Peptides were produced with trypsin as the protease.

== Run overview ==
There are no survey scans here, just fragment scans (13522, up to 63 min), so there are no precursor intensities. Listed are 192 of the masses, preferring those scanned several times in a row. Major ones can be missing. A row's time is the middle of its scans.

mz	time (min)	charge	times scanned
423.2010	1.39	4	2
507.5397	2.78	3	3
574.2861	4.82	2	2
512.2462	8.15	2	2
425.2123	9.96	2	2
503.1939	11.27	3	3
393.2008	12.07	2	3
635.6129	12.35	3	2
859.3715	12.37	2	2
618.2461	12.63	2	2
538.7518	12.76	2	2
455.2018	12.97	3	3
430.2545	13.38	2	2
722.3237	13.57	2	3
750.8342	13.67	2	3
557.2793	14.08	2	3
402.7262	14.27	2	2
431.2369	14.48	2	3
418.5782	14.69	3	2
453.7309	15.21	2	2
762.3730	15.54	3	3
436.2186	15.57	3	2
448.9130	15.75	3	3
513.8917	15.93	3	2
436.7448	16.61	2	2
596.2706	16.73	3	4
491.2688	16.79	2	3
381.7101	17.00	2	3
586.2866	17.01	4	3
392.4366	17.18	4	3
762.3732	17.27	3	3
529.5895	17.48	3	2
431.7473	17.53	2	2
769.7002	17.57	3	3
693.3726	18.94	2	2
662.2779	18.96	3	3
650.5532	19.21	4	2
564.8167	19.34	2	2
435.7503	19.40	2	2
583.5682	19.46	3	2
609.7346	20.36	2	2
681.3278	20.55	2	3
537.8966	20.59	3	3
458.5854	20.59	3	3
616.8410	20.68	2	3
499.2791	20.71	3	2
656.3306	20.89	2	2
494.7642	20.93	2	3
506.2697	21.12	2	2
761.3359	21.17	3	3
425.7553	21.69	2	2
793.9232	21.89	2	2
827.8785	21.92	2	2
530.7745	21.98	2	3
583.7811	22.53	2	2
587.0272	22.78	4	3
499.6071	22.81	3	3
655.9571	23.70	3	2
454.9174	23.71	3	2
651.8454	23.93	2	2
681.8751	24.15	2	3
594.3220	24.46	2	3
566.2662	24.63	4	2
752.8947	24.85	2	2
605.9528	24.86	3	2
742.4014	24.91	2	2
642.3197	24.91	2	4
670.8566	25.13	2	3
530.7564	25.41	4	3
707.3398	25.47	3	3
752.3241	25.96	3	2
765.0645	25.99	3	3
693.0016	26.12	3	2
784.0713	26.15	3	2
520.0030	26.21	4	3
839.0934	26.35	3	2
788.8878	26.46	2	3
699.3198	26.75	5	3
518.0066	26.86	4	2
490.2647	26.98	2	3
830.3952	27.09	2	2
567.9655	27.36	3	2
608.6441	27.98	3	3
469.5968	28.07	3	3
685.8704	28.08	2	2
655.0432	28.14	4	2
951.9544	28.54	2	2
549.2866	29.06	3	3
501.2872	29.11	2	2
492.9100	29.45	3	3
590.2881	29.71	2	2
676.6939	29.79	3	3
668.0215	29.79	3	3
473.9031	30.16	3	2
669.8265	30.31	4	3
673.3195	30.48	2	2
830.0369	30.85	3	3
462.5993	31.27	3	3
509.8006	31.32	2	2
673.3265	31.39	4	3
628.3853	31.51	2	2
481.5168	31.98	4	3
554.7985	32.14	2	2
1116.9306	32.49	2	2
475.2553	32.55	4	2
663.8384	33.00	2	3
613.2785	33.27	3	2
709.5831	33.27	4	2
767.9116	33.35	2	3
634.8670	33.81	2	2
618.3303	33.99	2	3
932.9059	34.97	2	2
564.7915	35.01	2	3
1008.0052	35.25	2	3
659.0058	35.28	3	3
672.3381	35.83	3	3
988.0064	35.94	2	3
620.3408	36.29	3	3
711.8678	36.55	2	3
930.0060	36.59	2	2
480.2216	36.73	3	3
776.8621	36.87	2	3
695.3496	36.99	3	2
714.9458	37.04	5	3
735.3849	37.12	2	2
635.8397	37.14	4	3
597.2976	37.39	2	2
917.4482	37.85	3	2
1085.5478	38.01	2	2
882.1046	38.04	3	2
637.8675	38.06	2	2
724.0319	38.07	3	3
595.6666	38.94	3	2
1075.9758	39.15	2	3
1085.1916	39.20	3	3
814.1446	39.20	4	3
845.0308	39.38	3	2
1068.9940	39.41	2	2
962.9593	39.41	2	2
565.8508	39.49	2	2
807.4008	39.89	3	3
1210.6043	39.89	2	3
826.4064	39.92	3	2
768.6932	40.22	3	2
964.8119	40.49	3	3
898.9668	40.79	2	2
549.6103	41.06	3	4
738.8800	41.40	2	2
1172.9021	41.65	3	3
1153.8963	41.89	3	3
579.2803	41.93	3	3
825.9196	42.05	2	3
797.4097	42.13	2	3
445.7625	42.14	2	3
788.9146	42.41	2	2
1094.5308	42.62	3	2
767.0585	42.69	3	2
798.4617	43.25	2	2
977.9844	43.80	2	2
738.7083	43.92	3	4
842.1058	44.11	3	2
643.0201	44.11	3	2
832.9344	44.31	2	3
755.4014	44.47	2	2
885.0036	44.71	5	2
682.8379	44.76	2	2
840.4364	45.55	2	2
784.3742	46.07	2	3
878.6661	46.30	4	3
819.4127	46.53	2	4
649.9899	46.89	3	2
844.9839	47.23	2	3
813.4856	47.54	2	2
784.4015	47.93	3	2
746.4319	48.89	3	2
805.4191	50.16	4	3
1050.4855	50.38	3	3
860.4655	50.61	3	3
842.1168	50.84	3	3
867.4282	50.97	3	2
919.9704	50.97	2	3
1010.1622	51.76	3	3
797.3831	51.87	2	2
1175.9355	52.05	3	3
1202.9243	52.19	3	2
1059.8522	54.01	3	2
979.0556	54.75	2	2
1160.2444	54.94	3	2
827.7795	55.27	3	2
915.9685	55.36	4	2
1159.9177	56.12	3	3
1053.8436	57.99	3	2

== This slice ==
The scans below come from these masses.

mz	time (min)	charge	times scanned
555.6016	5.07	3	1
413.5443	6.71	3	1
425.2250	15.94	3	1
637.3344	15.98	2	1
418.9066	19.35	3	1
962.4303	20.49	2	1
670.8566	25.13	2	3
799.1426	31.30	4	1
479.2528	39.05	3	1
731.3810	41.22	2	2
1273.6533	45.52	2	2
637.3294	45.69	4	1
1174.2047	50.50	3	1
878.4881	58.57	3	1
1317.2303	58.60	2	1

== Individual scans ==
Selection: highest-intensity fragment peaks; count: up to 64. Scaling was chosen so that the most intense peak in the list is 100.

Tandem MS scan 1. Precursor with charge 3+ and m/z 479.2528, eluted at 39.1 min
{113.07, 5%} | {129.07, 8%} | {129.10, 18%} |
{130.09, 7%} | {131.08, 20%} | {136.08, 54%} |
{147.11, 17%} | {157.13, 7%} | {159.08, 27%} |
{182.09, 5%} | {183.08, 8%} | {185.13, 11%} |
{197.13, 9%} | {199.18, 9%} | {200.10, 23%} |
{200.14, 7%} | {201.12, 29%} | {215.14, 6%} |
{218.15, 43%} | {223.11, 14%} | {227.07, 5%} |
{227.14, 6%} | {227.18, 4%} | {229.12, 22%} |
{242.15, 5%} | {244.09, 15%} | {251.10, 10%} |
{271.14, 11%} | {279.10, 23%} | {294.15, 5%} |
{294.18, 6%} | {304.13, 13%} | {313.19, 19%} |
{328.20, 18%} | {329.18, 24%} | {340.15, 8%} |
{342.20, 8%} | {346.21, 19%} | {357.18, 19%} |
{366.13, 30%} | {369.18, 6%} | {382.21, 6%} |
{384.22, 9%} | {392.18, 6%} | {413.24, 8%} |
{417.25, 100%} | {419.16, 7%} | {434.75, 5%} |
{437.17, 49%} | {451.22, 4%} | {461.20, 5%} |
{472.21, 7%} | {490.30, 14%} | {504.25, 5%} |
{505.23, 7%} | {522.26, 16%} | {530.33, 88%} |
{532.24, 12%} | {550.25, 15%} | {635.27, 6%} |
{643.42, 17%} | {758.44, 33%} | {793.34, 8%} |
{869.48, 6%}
Peptide matches:
1) ASYDLQDLLAQAK | 99%
Fragment assignments:
  129.10 y_1-H2O
  130.09 y_1-NH3
  131.08 a_2
  136.08 imm Y
  147.11 y_1
  157.13 internal LA-CO
  159.08 b_2
  185.13 internal LA
  199.18 internal LL-CO
  200.10 internal AQ
  200.14 y_2-H2O
  201.12 y_2-NH3
  218.15 y_2
  223.11 internal SY-CO
  227.18 internal LL
  229.12 internal DL
  242.15 internal LQ
  244.09 internal QD
  251.10 internal SY
  271.14 internal AQA
  279.10 internal YD
  294.15 a_3
  304.13 b_3-H2O
  313.19 internal LAQ
  328.20 y_3-H2O
  329.18 y_3-NH3
  342.20 internal DLL
  346.21 y_3
  357.18 internal DLQ
  366.13 internal SYD
  384.22 internal LAQA
  392.18 internal YDL
  413.24 internal DLLA
  417.25 y_4
  419.16 b_4-H2O
  434.75 y_8-H2O++
  437.17 b_4
  472.21 internal DLQD
  522.26 a_5
  530.33 y_5
  532.24 b_5-H2O
  550.25 b_5
  643.42 y_6
  758.44 y_7
  793.34 b_7
  869.48 y_8-NH3

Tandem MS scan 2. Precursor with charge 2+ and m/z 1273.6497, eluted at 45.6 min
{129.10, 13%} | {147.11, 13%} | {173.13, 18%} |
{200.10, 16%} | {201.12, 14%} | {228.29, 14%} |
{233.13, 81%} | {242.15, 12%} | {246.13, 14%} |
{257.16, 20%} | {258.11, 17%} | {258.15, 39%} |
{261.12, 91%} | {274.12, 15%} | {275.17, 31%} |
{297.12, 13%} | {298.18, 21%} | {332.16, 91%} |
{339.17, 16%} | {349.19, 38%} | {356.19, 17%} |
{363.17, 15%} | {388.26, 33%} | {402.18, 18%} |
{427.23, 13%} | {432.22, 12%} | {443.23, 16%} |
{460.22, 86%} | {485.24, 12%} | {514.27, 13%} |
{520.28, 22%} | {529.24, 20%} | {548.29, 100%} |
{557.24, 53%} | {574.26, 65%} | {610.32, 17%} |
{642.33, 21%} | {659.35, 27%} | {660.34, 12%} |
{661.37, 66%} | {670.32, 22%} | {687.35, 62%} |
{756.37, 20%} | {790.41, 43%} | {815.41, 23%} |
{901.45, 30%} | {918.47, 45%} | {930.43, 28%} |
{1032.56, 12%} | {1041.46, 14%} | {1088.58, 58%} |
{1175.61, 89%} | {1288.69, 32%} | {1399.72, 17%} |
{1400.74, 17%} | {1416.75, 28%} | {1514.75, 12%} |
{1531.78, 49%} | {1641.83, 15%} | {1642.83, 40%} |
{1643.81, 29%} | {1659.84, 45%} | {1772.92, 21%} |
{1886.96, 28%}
Peptide matches:
1) SLPYAQNIQDQLSGLQELC[Carbamidomethyl]LQK | 99%
Fragment assignments:
  129.10 y_1-H2O
  147.11 y_1
  173.13 a_2
  200.10 internal AQ
  201.12 b_2
  233.13 internal PY-CO
  242.15 internal IQ
  246.13 internal LC[Carbamidomethyl]-CO
  257.16 y_2-H2O
  258.11 internal QE
  258.15 y_2-NH3
  261.12 internal PY
  274.12 internal LC[Carbamidomethyl]
  275.17 y_2
  298.18 b_3
  332.16 internal PYA
  356.19 internal QNI
  363.17 internal YAQ
  388.26 y_3
  402.18 internal C[Carbamidomethyl]LQ
  427.23 internal AQNI
  443.23 b_4-H2O
  460.22 internal PYAQ
  485.24 internal IQDQ
  514.27 b_5-H2O
  548.29 y_4
  574.26 internal PYAQN
  642.33 b_6-H2O
  661.37 y_5
  687.35 internal PYAQNI
  756.37 b_7-H2O
  790.41 y_6
  901.45 y_7-NH3
  918.47 y_7
  1088.58 y_9
  1175.61 y_10
  1288.69 y_11
  1399.72 y_12-NH3
  1416.75 y_12
  1514.75 y_13-NH3
  1531.78 y_13
  1641.83 y_14-H2O
  1659.84 y_14
  1772.92 y_15
  1886.96 y_16

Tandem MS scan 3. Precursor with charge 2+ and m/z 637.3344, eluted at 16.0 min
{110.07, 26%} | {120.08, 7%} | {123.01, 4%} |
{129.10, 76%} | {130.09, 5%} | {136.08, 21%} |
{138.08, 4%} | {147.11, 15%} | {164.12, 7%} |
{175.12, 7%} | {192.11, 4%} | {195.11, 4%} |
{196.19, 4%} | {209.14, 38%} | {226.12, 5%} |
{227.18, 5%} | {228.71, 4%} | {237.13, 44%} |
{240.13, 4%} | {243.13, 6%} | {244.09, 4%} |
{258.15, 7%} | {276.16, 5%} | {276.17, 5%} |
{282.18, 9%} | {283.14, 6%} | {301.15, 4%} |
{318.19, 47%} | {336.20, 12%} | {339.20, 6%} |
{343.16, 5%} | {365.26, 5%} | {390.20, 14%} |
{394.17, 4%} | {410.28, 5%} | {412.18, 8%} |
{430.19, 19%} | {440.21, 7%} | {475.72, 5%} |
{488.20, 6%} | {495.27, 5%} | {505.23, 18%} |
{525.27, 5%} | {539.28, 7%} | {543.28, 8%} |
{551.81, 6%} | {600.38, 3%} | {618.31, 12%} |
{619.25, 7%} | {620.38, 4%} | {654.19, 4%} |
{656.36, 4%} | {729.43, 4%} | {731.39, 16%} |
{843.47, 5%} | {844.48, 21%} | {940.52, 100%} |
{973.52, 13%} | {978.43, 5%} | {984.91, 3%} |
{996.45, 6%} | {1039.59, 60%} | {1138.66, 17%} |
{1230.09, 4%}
Peptide matches:
1) GDKELLIDNEK | 99%
Fragment assignments:
  129.10 y_1-H2O
  130.09 y_1-NH3
  147.11 y_1
  258.15 y_2-H2O
  276.16 y_2
  283.14 b_3-H2O
  301.15 b_3
  343.16 internal IDN
  390.20 y_3
  412.18 b_4-H2O
  430.19 b_4
  488.20 y_4-NH3
  505.23 y_4
  525.27 b_5-H2O
  543.28 b_5
  618.31 y_5
  656.36 b_6
  731.39 y_6
  844.48 y_7
  973.52 y_8

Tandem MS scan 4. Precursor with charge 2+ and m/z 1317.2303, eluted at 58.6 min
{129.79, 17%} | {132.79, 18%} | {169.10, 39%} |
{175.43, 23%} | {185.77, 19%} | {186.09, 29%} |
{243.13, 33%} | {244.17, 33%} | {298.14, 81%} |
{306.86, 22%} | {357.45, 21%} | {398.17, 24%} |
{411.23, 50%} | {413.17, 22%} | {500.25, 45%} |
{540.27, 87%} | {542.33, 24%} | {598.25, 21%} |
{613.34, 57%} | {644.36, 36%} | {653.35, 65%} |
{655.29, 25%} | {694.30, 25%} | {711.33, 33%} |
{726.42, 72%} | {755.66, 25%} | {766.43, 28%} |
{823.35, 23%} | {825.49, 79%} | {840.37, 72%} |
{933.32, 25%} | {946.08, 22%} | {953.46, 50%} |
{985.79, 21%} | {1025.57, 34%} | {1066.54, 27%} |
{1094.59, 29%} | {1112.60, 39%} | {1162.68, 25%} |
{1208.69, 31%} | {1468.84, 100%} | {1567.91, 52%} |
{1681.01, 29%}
Peptide matches:
1) NADPAELELIVPSPAFILVAESLPK | 90%
Fragment assignments:
  186.09 b_2
  244.17 y_2
  298.14 internal PAE
  398.17 b_4
  411.23 internal PAEL
  413.17 internal DPAE
  500.25 internal PSPAF
  540.27 internal PAELE
  542.33 internal PAFIL
  598.25 b_6
  613.34 internal PSPAFI
  644.36 y_6
  653.35 internal PAELEL
  694.30 b_7-NH3
  711.33 b_7
  823.35 b_8-NH3
  840.37 b_8
  953.46 b_9
  1066.54 b_10
  1468.84 y_14
  1567.91 y_15
  1681.01 y_16

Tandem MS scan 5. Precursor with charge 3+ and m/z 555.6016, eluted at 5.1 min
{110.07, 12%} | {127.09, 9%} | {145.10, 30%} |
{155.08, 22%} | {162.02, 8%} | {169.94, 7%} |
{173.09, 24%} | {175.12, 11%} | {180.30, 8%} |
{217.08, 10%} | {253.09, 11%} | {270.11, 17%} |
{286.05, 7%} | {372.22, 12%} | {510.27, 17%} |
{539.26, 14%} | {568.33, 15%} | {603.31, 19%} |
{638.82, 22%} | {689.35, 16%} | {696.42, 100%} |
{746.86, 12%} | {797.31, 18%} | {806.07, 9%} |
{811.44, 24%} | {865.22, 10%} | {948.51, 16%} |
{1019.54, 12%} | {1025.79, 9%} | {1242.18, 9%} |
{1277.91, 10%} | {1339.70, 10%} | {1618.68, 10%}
Peptide matches:
1) ATDTAADAHDPARPGAK | 90%
Fragment assignments:
  110.07 imm H
  145.10 a_2
  155.08 b_2-H2O
  173.09 b_2
  217.08 internal TD
  253.09 internal HD
  270.11 b_3-H2O
  372.22 y_4
  510.27 y_10++
  603.31 y_12++
  638.82 y_13++
  689.35 y_14++
  696.42 y_7
  746.86 y_15++
  811.44 y_8
  948.51 y_9
  1019.54 y_10

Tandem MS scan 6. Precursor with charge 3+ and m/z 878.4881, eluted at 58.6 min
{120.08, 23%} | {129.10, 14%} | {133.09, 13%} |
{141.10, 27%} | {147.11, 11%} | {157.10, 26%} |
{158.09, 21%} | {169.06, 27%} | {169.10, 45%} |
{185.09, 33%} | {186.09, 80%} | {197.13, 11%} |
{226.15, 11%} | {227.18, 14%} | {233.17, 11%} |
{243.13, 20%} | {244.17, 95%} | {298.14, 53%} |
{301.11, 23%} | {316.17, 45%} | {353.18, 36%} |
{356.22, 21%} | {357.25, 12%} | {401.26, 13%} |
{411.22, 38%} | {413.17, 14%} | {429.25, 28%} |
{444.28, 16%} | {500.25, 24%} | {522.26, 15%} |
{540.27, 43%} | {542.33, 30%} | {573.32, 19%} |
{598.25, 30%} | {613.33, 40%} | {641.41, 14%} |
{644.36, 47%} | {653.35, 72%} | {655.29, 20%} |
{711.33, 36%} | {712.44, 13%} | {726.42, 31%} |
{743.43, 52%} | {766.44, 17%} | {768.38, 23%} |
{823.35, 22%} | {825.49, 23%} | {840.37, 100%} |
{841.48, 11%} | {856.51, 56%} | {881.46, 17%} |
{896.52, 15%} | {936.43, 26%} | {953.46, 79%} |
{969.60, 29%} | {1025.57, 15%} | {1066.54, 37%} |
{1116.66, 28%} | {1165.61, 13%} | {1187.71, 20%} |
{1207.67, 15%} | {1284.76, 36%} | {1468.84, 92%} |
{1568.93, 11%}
Same neutral mass as scan 4, in a different charge state and at about the same time. The peaks in common include that scan's b_6, b_7, b_8, b_9, b_10, y_2, y_6 and y_14.
Peptide matches:
1) NADPAELELIVPSPAFILVAESLPK | 99%
Fragment assignments:
  120.08 imm F
  129.10 y_1-H2O
  141.10 internal PA-CO
  147.11 y_1
  157.10 internal PS-CO
  158.09 a_2
  169.06 b_2-NH3
  169.10 internal PA
  185.09 internal PS
  186.09 b_2
  197.13 internal VP
  226.15 y_2-H2O
  227.18 internal LI
  243.13 internal EL
  244.17 y_2
  298.14 internal PAE
  301.11 b_3
  316.17 internal PAF
  353.18 internal PSPA
  356.22 internal LEL
  357.25 y_3
  411.22 internal PAEL
  413.17 internal DPAE
  429.25 internal PAFI
  444.28 y_4
  540.27 internal PAELE
  542.33 internal PAFIL
  573.32 y_5
  598.25 b_6
  613.33 internal PSPAFI
  641.41 internal PAFILV
  644.36 y_6
  653.35 internal PAELEL
  711.33 b_7
  726.42 y_14-NH3++
  743.43 y_7
  823.35 b_8-NH3
  840.37 b_8
  856.51 y_8
  936.43 b_9-NH3
  953.46 b_9
  969.60 y_9
  1066.54 b_10
  1116.66 y_10
  1165.61 b_11
  1187.71 y_11
  1284.76 y_12
  1468.84 y_14

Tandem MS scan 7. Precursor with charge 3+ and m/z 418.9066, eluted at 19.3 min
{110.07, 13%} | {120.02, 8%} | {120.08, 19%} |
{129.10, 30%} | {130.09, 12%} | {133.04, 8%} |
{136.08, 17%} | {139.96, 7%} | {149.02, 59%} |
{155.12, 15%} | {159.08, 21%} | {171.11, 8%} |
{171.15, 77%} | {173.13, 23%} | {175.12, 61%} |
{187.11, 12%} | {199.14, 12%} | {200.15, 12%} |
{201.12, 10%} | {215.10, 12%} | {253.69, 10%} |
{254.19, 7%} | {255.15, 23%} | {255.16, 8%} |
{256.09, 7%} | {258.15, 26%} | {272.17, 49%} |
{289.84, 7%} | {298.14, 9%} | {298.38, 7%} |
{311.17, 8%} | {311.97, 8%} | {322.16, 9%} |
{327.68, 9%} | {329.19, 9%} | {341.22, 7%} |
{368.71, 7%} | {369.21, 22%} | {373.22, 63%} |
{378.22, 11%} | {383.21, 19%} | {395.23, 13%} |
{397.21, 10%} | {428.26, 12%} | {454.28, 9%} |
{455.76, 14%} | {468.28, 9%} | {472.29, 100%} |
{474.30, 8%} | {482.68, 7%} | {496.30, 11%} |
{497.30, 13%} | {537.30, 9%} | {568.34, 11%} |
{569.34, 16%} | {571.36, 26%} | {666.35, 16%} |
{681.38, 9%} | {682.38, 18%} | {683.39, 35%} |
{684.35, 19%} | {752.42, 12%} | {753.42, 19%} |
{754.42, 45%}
Peptide matches:
1) [Delta:H(2)C(2)]-VKDVSEVVTPR | 85%
Fragment assignments:
  175.12 y_1
  254.19 b_2
  255.15 y_2-NH3
  272.17 y_2
  341.22 a_3
  369.21 b_3
  373.22 y_3
  383.21 b_7-H2O++
  454.28 y_4-H2O
  468.28 b_4
  472.29 y_4
  537.30 b_5-H2O
  571.36 y_5
  666.35 b_6-H2O
  682.38 y_6-H2O
  684.35 b_6

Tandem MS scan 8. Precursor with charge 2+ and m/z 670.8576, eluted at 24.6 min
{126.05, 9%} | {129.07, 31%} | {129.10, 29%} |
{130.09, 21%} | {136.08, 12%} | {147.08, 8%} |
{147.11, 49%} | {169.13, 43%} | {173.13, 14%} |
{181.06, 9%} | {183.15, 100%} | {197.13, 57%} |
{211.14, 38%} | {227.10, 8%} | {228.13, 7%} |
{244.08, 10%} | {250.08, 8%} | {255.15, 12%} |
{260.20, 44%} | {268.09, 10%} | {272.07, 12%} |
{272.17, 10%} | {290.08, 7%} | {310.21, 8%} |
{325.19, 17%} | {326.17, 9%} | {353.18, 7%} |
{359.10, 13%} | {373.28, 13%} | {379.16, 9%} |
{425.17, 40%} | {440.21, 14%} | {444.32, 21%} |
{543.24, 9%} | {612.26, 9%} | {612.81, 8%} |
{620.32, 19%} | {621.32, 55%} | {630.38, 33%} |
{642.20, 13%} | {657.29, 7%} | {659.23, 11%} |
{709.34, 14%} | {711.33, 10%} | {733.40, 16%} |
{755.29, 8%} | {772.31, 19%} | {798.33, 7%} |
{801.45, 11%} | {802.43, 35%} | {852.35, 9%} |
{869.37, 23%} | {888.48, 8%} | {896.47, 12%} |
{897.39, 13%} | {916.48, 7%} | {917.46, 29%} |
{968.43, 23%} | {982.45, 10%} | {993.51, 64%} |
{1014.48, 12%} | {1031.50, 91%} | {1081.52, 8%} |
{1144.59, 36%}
Peptide matches:
1) VPINDGN[Deamidated]GEAILK | 99%
Fragment assignments:
  129.10 y_1-H2O
  130.09 y_1-NH3
  147.11 y_1
  169.13 a_2
  183.15 internal PI-CO
  197.13 b_2
  211.14 internal PI
  228.13 internal IN
  260.20 y_2
  310.21 b_3
  325.19 internal PIN
  373.28 y_3
  440.21 internal PIND
  444.32 y_4
  612.26 internal PINDGN[Deamidated]
  612.81 y_12-NH3++
  621.32 y_12++
  630.38 y_6
  711.33 b_7
  802.43 y_8
  897.39 b_9
  917.46 y_9
  968.43 b_10
  1014.48 y_10-NH3
  1031.50 y_10
  1081.52 b_11
  1144.59 y_11

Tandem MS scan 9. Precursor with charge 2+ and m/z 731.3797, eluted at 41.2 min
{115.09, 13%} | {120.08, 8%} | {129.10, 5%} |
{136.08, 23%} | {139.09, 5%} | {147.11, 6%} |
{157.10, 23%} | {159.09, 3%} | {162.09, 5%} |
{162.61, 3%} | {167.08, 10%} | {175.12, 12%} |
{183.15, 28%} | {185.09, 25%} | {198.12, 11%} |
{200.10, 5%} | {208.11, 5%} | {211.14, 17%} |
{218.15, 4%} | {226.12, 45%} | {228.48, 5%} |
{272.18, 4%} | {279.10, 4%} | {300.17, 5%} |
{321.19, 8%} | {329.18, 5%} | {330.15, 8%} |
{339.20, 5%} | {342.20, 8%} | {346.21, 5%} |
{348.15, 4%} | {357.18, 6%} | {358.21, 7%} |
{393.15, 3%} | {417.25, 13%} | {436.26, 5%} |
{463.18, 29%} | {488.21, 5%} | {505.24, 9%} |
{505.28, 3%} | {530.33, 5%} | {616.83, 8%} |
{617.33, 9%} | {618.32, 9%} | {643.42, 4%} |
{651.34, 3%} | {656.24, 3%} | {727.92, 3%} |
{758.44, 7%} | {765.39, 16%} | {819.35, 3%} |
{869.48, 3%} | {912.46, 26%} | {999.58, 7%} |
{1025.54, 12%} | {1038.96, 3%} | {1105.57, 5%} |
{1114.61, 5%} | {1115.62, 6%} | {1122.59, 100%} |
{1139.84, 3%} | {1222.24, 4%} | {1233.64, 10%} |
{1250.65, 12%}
Against scan 1, the neutral mass is about 26.01 Da heavier. Shared peaks include scan 1's y_1, y_2, y_3, y_4, y_5, y_6 and y_7. Moved by the same mass: scan 1's b_4 to 463.18, b_7 to 819.35.
Peptide matches:
1) [Delta:H(2)C(2)]-ASYDLQDLLAQAK | 85%
Fragment assignments:
  129.10 y_1-H2O
  136.08 imm Y
  147.11 y_1
  157.10 a_2
  167.08 b_2-H2O
  185.09 b_2
  218.15 y_2
  329.18 y_3-NH3
  330.15 b_3-H2O
  342.20 internal DLL
  346.21 y_3
  348.15 b_3
  357.18 internal DLQ
  417.25 y_4
  463.18 b_4
  530.33 y_5
  643.42 y_6
  758.44 y_7
  819.35 b_7
  999.58 y_9
  1114.61 y_10
  1115.62 y_10 isotope

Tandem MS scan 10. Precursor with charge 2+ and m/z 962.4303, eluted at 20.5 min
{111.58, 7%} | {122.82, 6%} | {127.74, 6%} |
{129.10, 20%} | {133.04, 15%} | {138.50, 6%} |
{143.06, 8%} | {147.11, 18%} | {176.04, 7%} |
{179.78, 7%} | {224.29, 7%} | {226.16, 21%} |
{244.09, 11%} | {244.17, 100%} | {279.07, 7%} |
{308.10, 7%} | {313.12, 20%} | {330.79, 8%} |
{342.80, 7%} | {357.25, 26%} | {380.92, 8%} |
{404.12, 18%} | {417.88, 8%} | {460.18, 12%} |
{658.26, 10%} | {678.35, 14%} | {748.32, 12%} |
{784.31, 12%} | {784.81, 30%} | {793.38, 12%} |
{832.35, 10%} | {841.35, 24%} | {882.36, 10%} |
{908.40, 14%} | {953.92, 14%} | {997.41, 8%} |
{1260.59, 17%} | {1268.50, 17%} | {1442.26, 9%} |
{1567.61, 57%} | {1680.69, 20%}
Peptide matches:
1) NEC[Carbamidomethyl]FLSHKDDSPDLPK plus a sodium ion in place of a proton (+21.982 Da), site not determined | 90%
Fragment assignments:
  129.10 y_1-H2O
  133.04 imm C(cam)
  147.11 y_1
  226.16 y_2-H2O
  244.09 b_2
  244.17 y_2
  308.10 internal C[Carbamidomethyl]F
  357.25 y_3
  404.12 b_3
  678.35 y_6
  784.31 b_13++
  793.38 y_7
  832.35 b_14-NH3++
  908.40 y_8
  953.92 parent-NH3++
  1260.59 y_11
  1567.61 b_13
  1680.69 b_14

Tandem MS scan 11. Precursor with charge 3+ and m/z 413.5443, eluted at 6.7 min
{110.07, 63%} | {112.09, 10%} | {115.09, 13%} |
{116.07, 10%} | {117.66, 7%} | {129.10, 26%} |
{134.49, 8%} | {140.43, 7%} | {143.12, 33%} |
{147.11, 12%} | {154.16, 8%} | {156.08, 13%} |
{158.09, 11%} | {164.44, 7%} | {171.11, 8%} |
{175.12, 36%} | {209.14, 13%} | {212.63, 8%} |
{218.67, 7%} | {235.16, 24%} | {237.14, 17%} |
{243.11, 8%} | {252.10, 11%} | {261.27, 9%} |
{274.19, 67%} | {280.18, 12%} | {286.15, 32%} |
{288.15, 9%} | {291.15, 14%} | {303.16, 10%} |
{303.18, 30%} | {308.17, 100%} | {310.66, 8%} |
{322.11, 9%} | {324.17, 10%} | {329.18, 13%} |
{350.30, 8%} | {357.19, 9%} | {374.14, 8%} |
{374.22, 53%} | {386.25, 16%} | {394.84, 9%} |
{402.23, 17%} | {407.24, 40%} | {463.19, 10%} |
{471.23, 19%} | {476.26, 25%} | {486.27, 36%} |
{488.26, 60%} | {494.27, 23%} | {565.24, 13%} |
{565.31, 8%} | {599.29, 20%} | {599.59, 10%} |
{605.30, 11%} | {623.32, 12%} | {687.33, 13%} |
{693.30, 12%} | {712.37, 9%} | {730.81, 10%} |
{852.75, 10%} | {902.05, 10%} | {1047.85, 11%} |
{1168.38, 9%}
Peptide matches:
1) [Carbamidomethyl]-LHVSEQNAQR | 75%
2) LH[Carbamidomethyl]VSEQNAQR | 15%
Fragment assignments for the first candidate:
  110.07 imm H
  112.09 imm R-NH3
  143.12 a_1
  158.09 y_1-NH3
  171.11 b_1
  175.12 y_1
  209.14 internal HV-CO
  237.14 internal HV
  243.11 internal QN
  280.18 a_2
  286.15 y_2-NH3
  303.16 b_5-H2O++
  303.18 y_2
  308.17 b_2
  324.17 internal HVS
  357.19 y_3-NH3
  374.22 y_3
  407.24 b_3
  471.23 y_4-NH3
  476.26 b_4-H2O
  488.26 y_4
  494.27 b_4
  599.29 y_5-NH3
  605.30 b_5-H2O
  623.32 b_5

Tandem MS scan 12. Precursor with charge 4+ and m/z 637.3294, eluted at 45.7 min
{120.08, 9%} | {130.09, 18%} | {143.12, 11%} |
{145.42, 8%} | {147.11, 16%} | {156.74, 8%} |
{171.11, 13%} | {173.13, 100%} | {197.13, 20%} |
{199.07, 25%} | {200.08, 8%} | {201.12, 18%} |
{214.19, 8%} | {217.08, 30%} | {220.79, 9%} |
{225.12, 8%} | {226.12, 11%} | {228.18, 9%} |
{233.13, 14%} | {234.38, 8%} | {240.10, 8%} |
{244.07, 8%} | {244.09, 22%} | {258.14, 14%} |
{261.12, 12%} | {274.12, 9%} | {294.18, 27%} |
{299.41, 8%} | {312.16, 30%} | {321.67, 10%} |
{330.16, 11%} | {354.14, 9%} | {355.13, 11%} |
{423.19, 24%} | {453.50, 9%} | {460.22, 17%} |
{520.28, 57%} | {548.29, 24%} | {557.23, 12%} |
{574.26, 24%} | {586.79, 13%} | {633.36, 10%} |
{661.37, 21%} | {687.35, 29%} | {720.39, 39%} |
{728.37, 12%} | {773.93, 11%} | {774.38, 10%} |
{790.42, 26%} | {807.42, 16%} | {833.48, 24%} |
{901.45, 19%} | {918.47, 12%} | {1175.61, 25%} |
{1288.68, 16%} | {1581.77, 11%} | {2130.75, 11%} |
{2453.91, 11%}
Same neutral mass as scan 2, at another charge and at about the same time. Shared peaks include that scan's b_2, y_1, y_4, y_5, y_6, y_7 and y_10.
Peptide matches:
1) SLPYAQNIQDQLSGLQELC[Carbamidomethyl]LQK | 90%
Fragment assignments:
  130.09 y_1-NH3
  147.11 y_1
  173.13 a_2
  201.12 b_2
  258.14 y_2-NH3
  460.22 internal PYAQ
  548.29 y_4
  574.26 internal PYAQN
  661.37 y_5
  687.35 internal PYAQNI
  774.38 b_7
  790.42 y_6
  901.45 y_7-NH3
  918.47 y_7
  1175.61 y_10

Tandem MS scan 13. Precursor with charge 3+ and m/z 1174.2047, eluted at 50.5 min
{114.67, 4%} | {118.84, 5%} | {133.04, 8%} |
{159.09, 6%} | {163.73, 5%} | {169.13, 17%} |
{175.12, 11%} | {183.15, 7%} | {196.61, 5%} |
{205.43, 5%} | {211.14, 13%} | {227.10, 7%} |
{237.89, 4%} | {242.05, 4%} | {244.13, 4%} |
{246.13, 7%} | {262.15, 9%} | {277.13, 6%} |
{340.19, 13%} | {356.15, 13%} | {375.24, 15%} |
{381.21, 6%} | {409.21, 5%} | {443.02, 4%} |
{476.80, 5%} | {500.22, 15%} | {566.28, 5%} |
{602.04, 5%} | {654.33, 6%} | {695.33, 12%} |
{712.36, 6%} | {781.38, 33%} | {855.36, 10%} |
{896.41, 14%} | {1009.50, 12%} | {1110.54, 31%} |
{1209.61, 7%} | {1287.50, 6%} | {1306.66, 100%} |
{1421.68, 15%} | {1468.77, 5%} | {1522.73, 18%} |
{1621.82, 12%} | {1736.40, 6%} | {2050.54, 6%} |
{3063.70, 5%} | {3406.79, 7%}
Peptide matches:
1) WYTSYAC[Carbamidomethyl]PEEPLEC[Carbamidomethyl]IVTDPVTLDQYDLSR | 90%
Fragment assignments:
  133.04 imm C(cam)
  159.09 imm W
  175.12 y_1
  183.15 internal PL-CO
  211.14 internal PL
  227.10 internal PE
  262.15 y_2
  340.19 internal EPL
  356.15 internal PEE
  375.24 y_3
  500.22 internal PLEC[Carbamidomethyl]
  566.28 internal PEEPL
  695.33 internal PEEPLE
  781.38 y_6
  896.41 y_7
  1009.50 y_8
  1110.54 y_9
  1209.61 y_10
  1287.50 b_10
  1306.66 y_11
  1421.68 y_12
  1522.73 y_13
  1621.82 y_14

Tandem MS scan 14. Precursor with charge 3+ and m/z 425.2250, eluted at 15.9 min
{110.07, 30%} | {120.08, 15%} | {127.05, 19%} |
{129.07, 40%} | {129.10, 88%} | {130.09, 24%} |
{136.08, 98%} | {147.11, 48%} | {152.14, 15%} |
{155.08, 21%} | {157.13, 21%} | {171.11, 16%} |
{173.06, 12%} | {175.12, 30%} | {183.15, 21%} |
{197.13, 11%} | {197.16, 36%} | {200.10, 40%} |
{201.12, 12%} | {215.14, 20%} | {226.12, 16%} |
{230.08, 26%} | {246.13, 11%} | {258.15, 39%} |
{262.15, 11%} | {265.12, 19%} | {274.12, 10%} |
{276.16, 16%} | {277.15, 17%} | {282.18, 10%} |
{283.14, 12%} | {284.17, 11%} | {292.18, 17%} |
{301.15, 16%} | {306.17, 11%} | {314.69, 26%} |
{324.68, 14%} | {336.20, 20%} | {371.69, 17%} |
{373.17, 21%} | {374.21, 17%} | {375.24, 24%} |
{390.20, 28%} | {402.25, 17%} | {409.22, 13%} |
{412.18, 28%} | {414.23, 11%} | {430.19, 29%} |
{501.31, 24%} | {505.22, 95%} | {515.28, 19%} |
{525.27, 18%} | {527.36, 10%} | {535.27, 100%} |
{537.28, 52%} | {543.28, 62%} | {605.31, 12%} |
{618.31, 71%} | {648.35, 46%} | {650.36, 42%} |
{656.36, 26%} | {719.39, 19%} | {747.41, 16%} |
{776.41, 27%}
The same neutral mass as scan 3, at another charge and at about the same time. The peaks in common include that scan's b_4, b_5, b_6, y_1, y_2, y_3, y_4 and y_5.
Peptide matches:
1) GDKELLIDNEK | 99%
Fragment assignments:
  129.10 y_1-H2O
  130.09 y_1-NH3
  147.11 y_1
  173.06 b_2
  258.15 y_2-H2O
  276.16 y_2
  283.14 b_3-H2O
  301.15 b_3
  373.17 y_3-NH3
  390.20 y_3
  412.18 b_4-H2O
  430.19 b_4
  505.22 y_4
  515.28 a_5
  525.27 b_5-H2O
  543.28 b_5
  618.31 y_5
  656.36 b_6
Probable second peptide in the scan: AGALC[Carbamidomethyl]LSR, charge 2, m/z 424.23; its peaks: b_2 129.07, y_1 175.12, b_3 200.10, y_2 262.15, y_3 375.24, y_4 535.27, y_5 648.35, y_6 719.39, y_7 776.41

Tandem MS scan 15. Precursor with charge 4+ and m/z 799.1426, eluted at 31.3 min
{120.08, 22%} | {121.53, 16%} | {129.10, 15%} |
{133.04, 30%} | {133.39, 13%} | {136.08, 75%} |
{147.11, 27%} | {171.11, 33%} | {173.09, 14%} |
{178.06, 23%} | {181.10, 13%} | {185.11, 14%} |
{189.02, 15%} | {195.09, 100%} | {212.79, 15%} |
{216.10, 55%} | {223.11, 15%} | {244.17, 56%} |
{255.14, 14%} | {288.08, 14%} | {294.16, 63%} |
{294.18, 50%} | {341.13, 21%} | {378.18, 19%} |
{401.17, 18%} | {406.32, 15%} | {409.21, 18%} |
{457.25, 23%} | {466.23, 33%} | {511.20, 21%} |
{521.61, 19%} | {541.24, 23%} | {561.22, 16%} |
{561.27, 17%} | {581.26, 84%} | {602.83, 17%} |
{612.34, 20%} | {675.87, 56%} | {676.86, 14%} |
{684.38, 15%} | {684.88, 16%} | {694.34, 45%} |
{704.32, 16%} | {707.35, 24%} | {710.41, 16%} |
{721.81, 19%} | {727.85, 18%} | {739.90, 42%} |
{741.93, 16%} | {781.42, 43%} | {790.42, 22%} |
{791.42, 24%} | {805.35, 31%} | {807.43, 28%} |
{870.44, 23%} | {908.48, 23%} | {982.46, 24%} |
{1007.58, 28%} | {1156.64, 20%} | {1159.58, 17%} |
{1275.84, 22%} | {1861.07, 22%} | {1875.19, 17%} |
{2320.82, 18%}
Peptide matches:
1) GHVLFRPTVSQQQTC[Carbamidomethyl]PTC[Carbamidomethyl]STTLLN[Deamidated]GDFK | 99%
Fragment assignments:
  120.08 imm F
  129.10 y_1-H2O
  133.04 imm C(cam)
  147.11 y_1
  195.09 b_2
  216.10 internal SQ
  288.08 internal N[Deamidated]GD
  294.16 b_3
  294.18 y_2
  401.17 internal LN[Deamidated]GD
  409.21 y_3
  466.23 y_4
  581.26 y_5
  602.83 b_11-H2O++
  675.87 b_12++
  694.34 y_6
  710.41 b_6
  727.85 y_13++
  739.90 b_13++
  781.42 b_14-H2O++
  790.42 b_14++
  807.43 y_7
  870.44 b_15++
  908.48 y_8
  1007.58 b_9

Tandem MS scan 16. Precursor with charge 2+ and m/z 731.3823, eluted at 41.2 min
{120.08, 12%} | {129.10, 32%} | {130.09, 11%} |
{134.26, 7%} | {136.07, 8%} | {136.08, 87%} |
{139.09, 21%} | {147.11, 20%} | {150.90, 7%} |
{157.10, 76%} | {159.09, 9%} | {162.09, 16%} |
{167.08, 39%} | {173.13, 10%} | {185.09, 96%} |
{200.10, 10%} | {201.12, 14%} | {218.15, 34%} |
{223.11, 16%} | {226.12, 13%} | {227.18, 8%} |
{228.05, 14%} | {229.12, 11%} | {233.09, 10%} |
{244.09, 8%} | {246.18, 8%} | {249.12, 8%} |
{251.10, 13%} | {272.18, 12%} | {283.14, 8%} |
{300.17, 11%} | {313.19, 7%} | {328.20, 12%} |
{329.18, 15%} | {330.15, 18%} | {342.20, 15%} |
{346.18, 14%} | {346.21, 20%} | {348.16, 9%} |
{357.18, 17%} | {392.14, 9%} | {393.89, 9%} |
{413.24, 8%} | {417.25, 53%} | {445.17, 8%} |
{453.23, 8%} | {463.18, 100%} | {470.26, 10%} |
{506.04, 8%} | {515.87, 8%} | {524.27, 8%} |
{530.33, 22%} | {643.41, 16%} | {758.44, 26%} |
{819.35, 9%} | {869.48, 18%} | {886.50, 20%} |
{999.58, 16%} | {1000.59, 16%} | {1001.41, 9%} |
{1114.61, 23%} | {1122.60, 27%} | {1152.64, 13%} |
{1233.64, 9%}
Same precursor as scan 9 and at about the same time. Recurring here: scan 9's y_2, y_3, y_4, y_5, y_6, y_7, y_9 and y_10.
Peptide matches:
1) [Delta:H(2)C(2)]-ASYDLQDLLAQAK | 85%
Fragment assignments:
  129.10 y_1-H2O
  130.09 y_1-NH3
  136.08 imm Y
  147.11 y_1
  157.10 a_2
  167.08 b_2-H2O
  185.09 b_2
  200.10 internal AQ
  201.12 y_2-NH3
  218.15 y_2
  223.11 internal SY-CO
  227.18 internal LL
  229.12 internal DL
  233.09 internal SY-H2O
  244.09 internal QD
  251.10 internal SY
  313.19 internal LAQ
  328.20 y_3-H2O
  329.18 y_3-NH3
  330.15 b_3-H2O
  342.20 internal DLL
  346.21 y_3
  348.16 b_3
  357.18 internal DLQ
  413.24 internal DLLA
  417.25 y_4
  445.17 b_4-H2O
  463.18 b_4
  470.26 internal LQDL
  530.33 y_5
  643.41 y_6
  758.44 y_7
  819.35 b_7
  869.48 y_8-NH3
  886.50 y_8
  999.58 y_9
  1000.59 y_9 isotope
  1114.61 y_10

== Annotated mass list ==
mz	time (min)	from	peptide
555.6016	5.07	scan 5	ATDTAADAHDPARPGAK
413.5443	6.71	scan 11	[Carbamidomethyl]-LHVSEQNAQR (site uncertain)
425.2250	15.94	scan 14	GDKELLIDNEK
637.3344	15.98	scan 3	GDKELLIDNEK
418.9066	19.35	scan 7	[Delta:H(2)C(2)]-VKDVSEVVTPR
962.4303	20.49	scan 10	NEC[Carbamidomethyl]FLSHKDDSPDLPK, carrying a sodium ion in place of a proton (+21.982 Da) at an undetermined site
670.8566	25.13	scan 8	VPINDGN[Deamidated]GEAILK
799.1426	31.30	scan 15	GHVLFRPTVSQQQTC[Carbamidomethyl]PTC[Carbamidomethyl]STTLLN[Deamidated]GDFK
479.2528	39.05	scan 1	ASYDLQDLLAQAK
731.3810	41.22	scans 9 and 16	[Delta:H(2)C(2)]-ASYDLQDLLAQAK
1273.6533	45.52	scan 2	SLPYAQNIQDQLSGLQELC[Carbamidomethyl]LQK
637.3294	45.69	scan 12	SLPYAQNIQDQLSGLQELC[Carbamidomethyl]LQK
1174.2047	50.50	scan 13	WYTSYAC[Carbamidomethyl]PEEPLEC[Carbamidomethyl]IVTDPVTLDQYDLSR
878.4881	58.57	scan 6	NADPAELELIVPSPAFILVAESLPK
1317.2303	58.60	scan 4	NADPAELELIVPSPAFILVAESLPK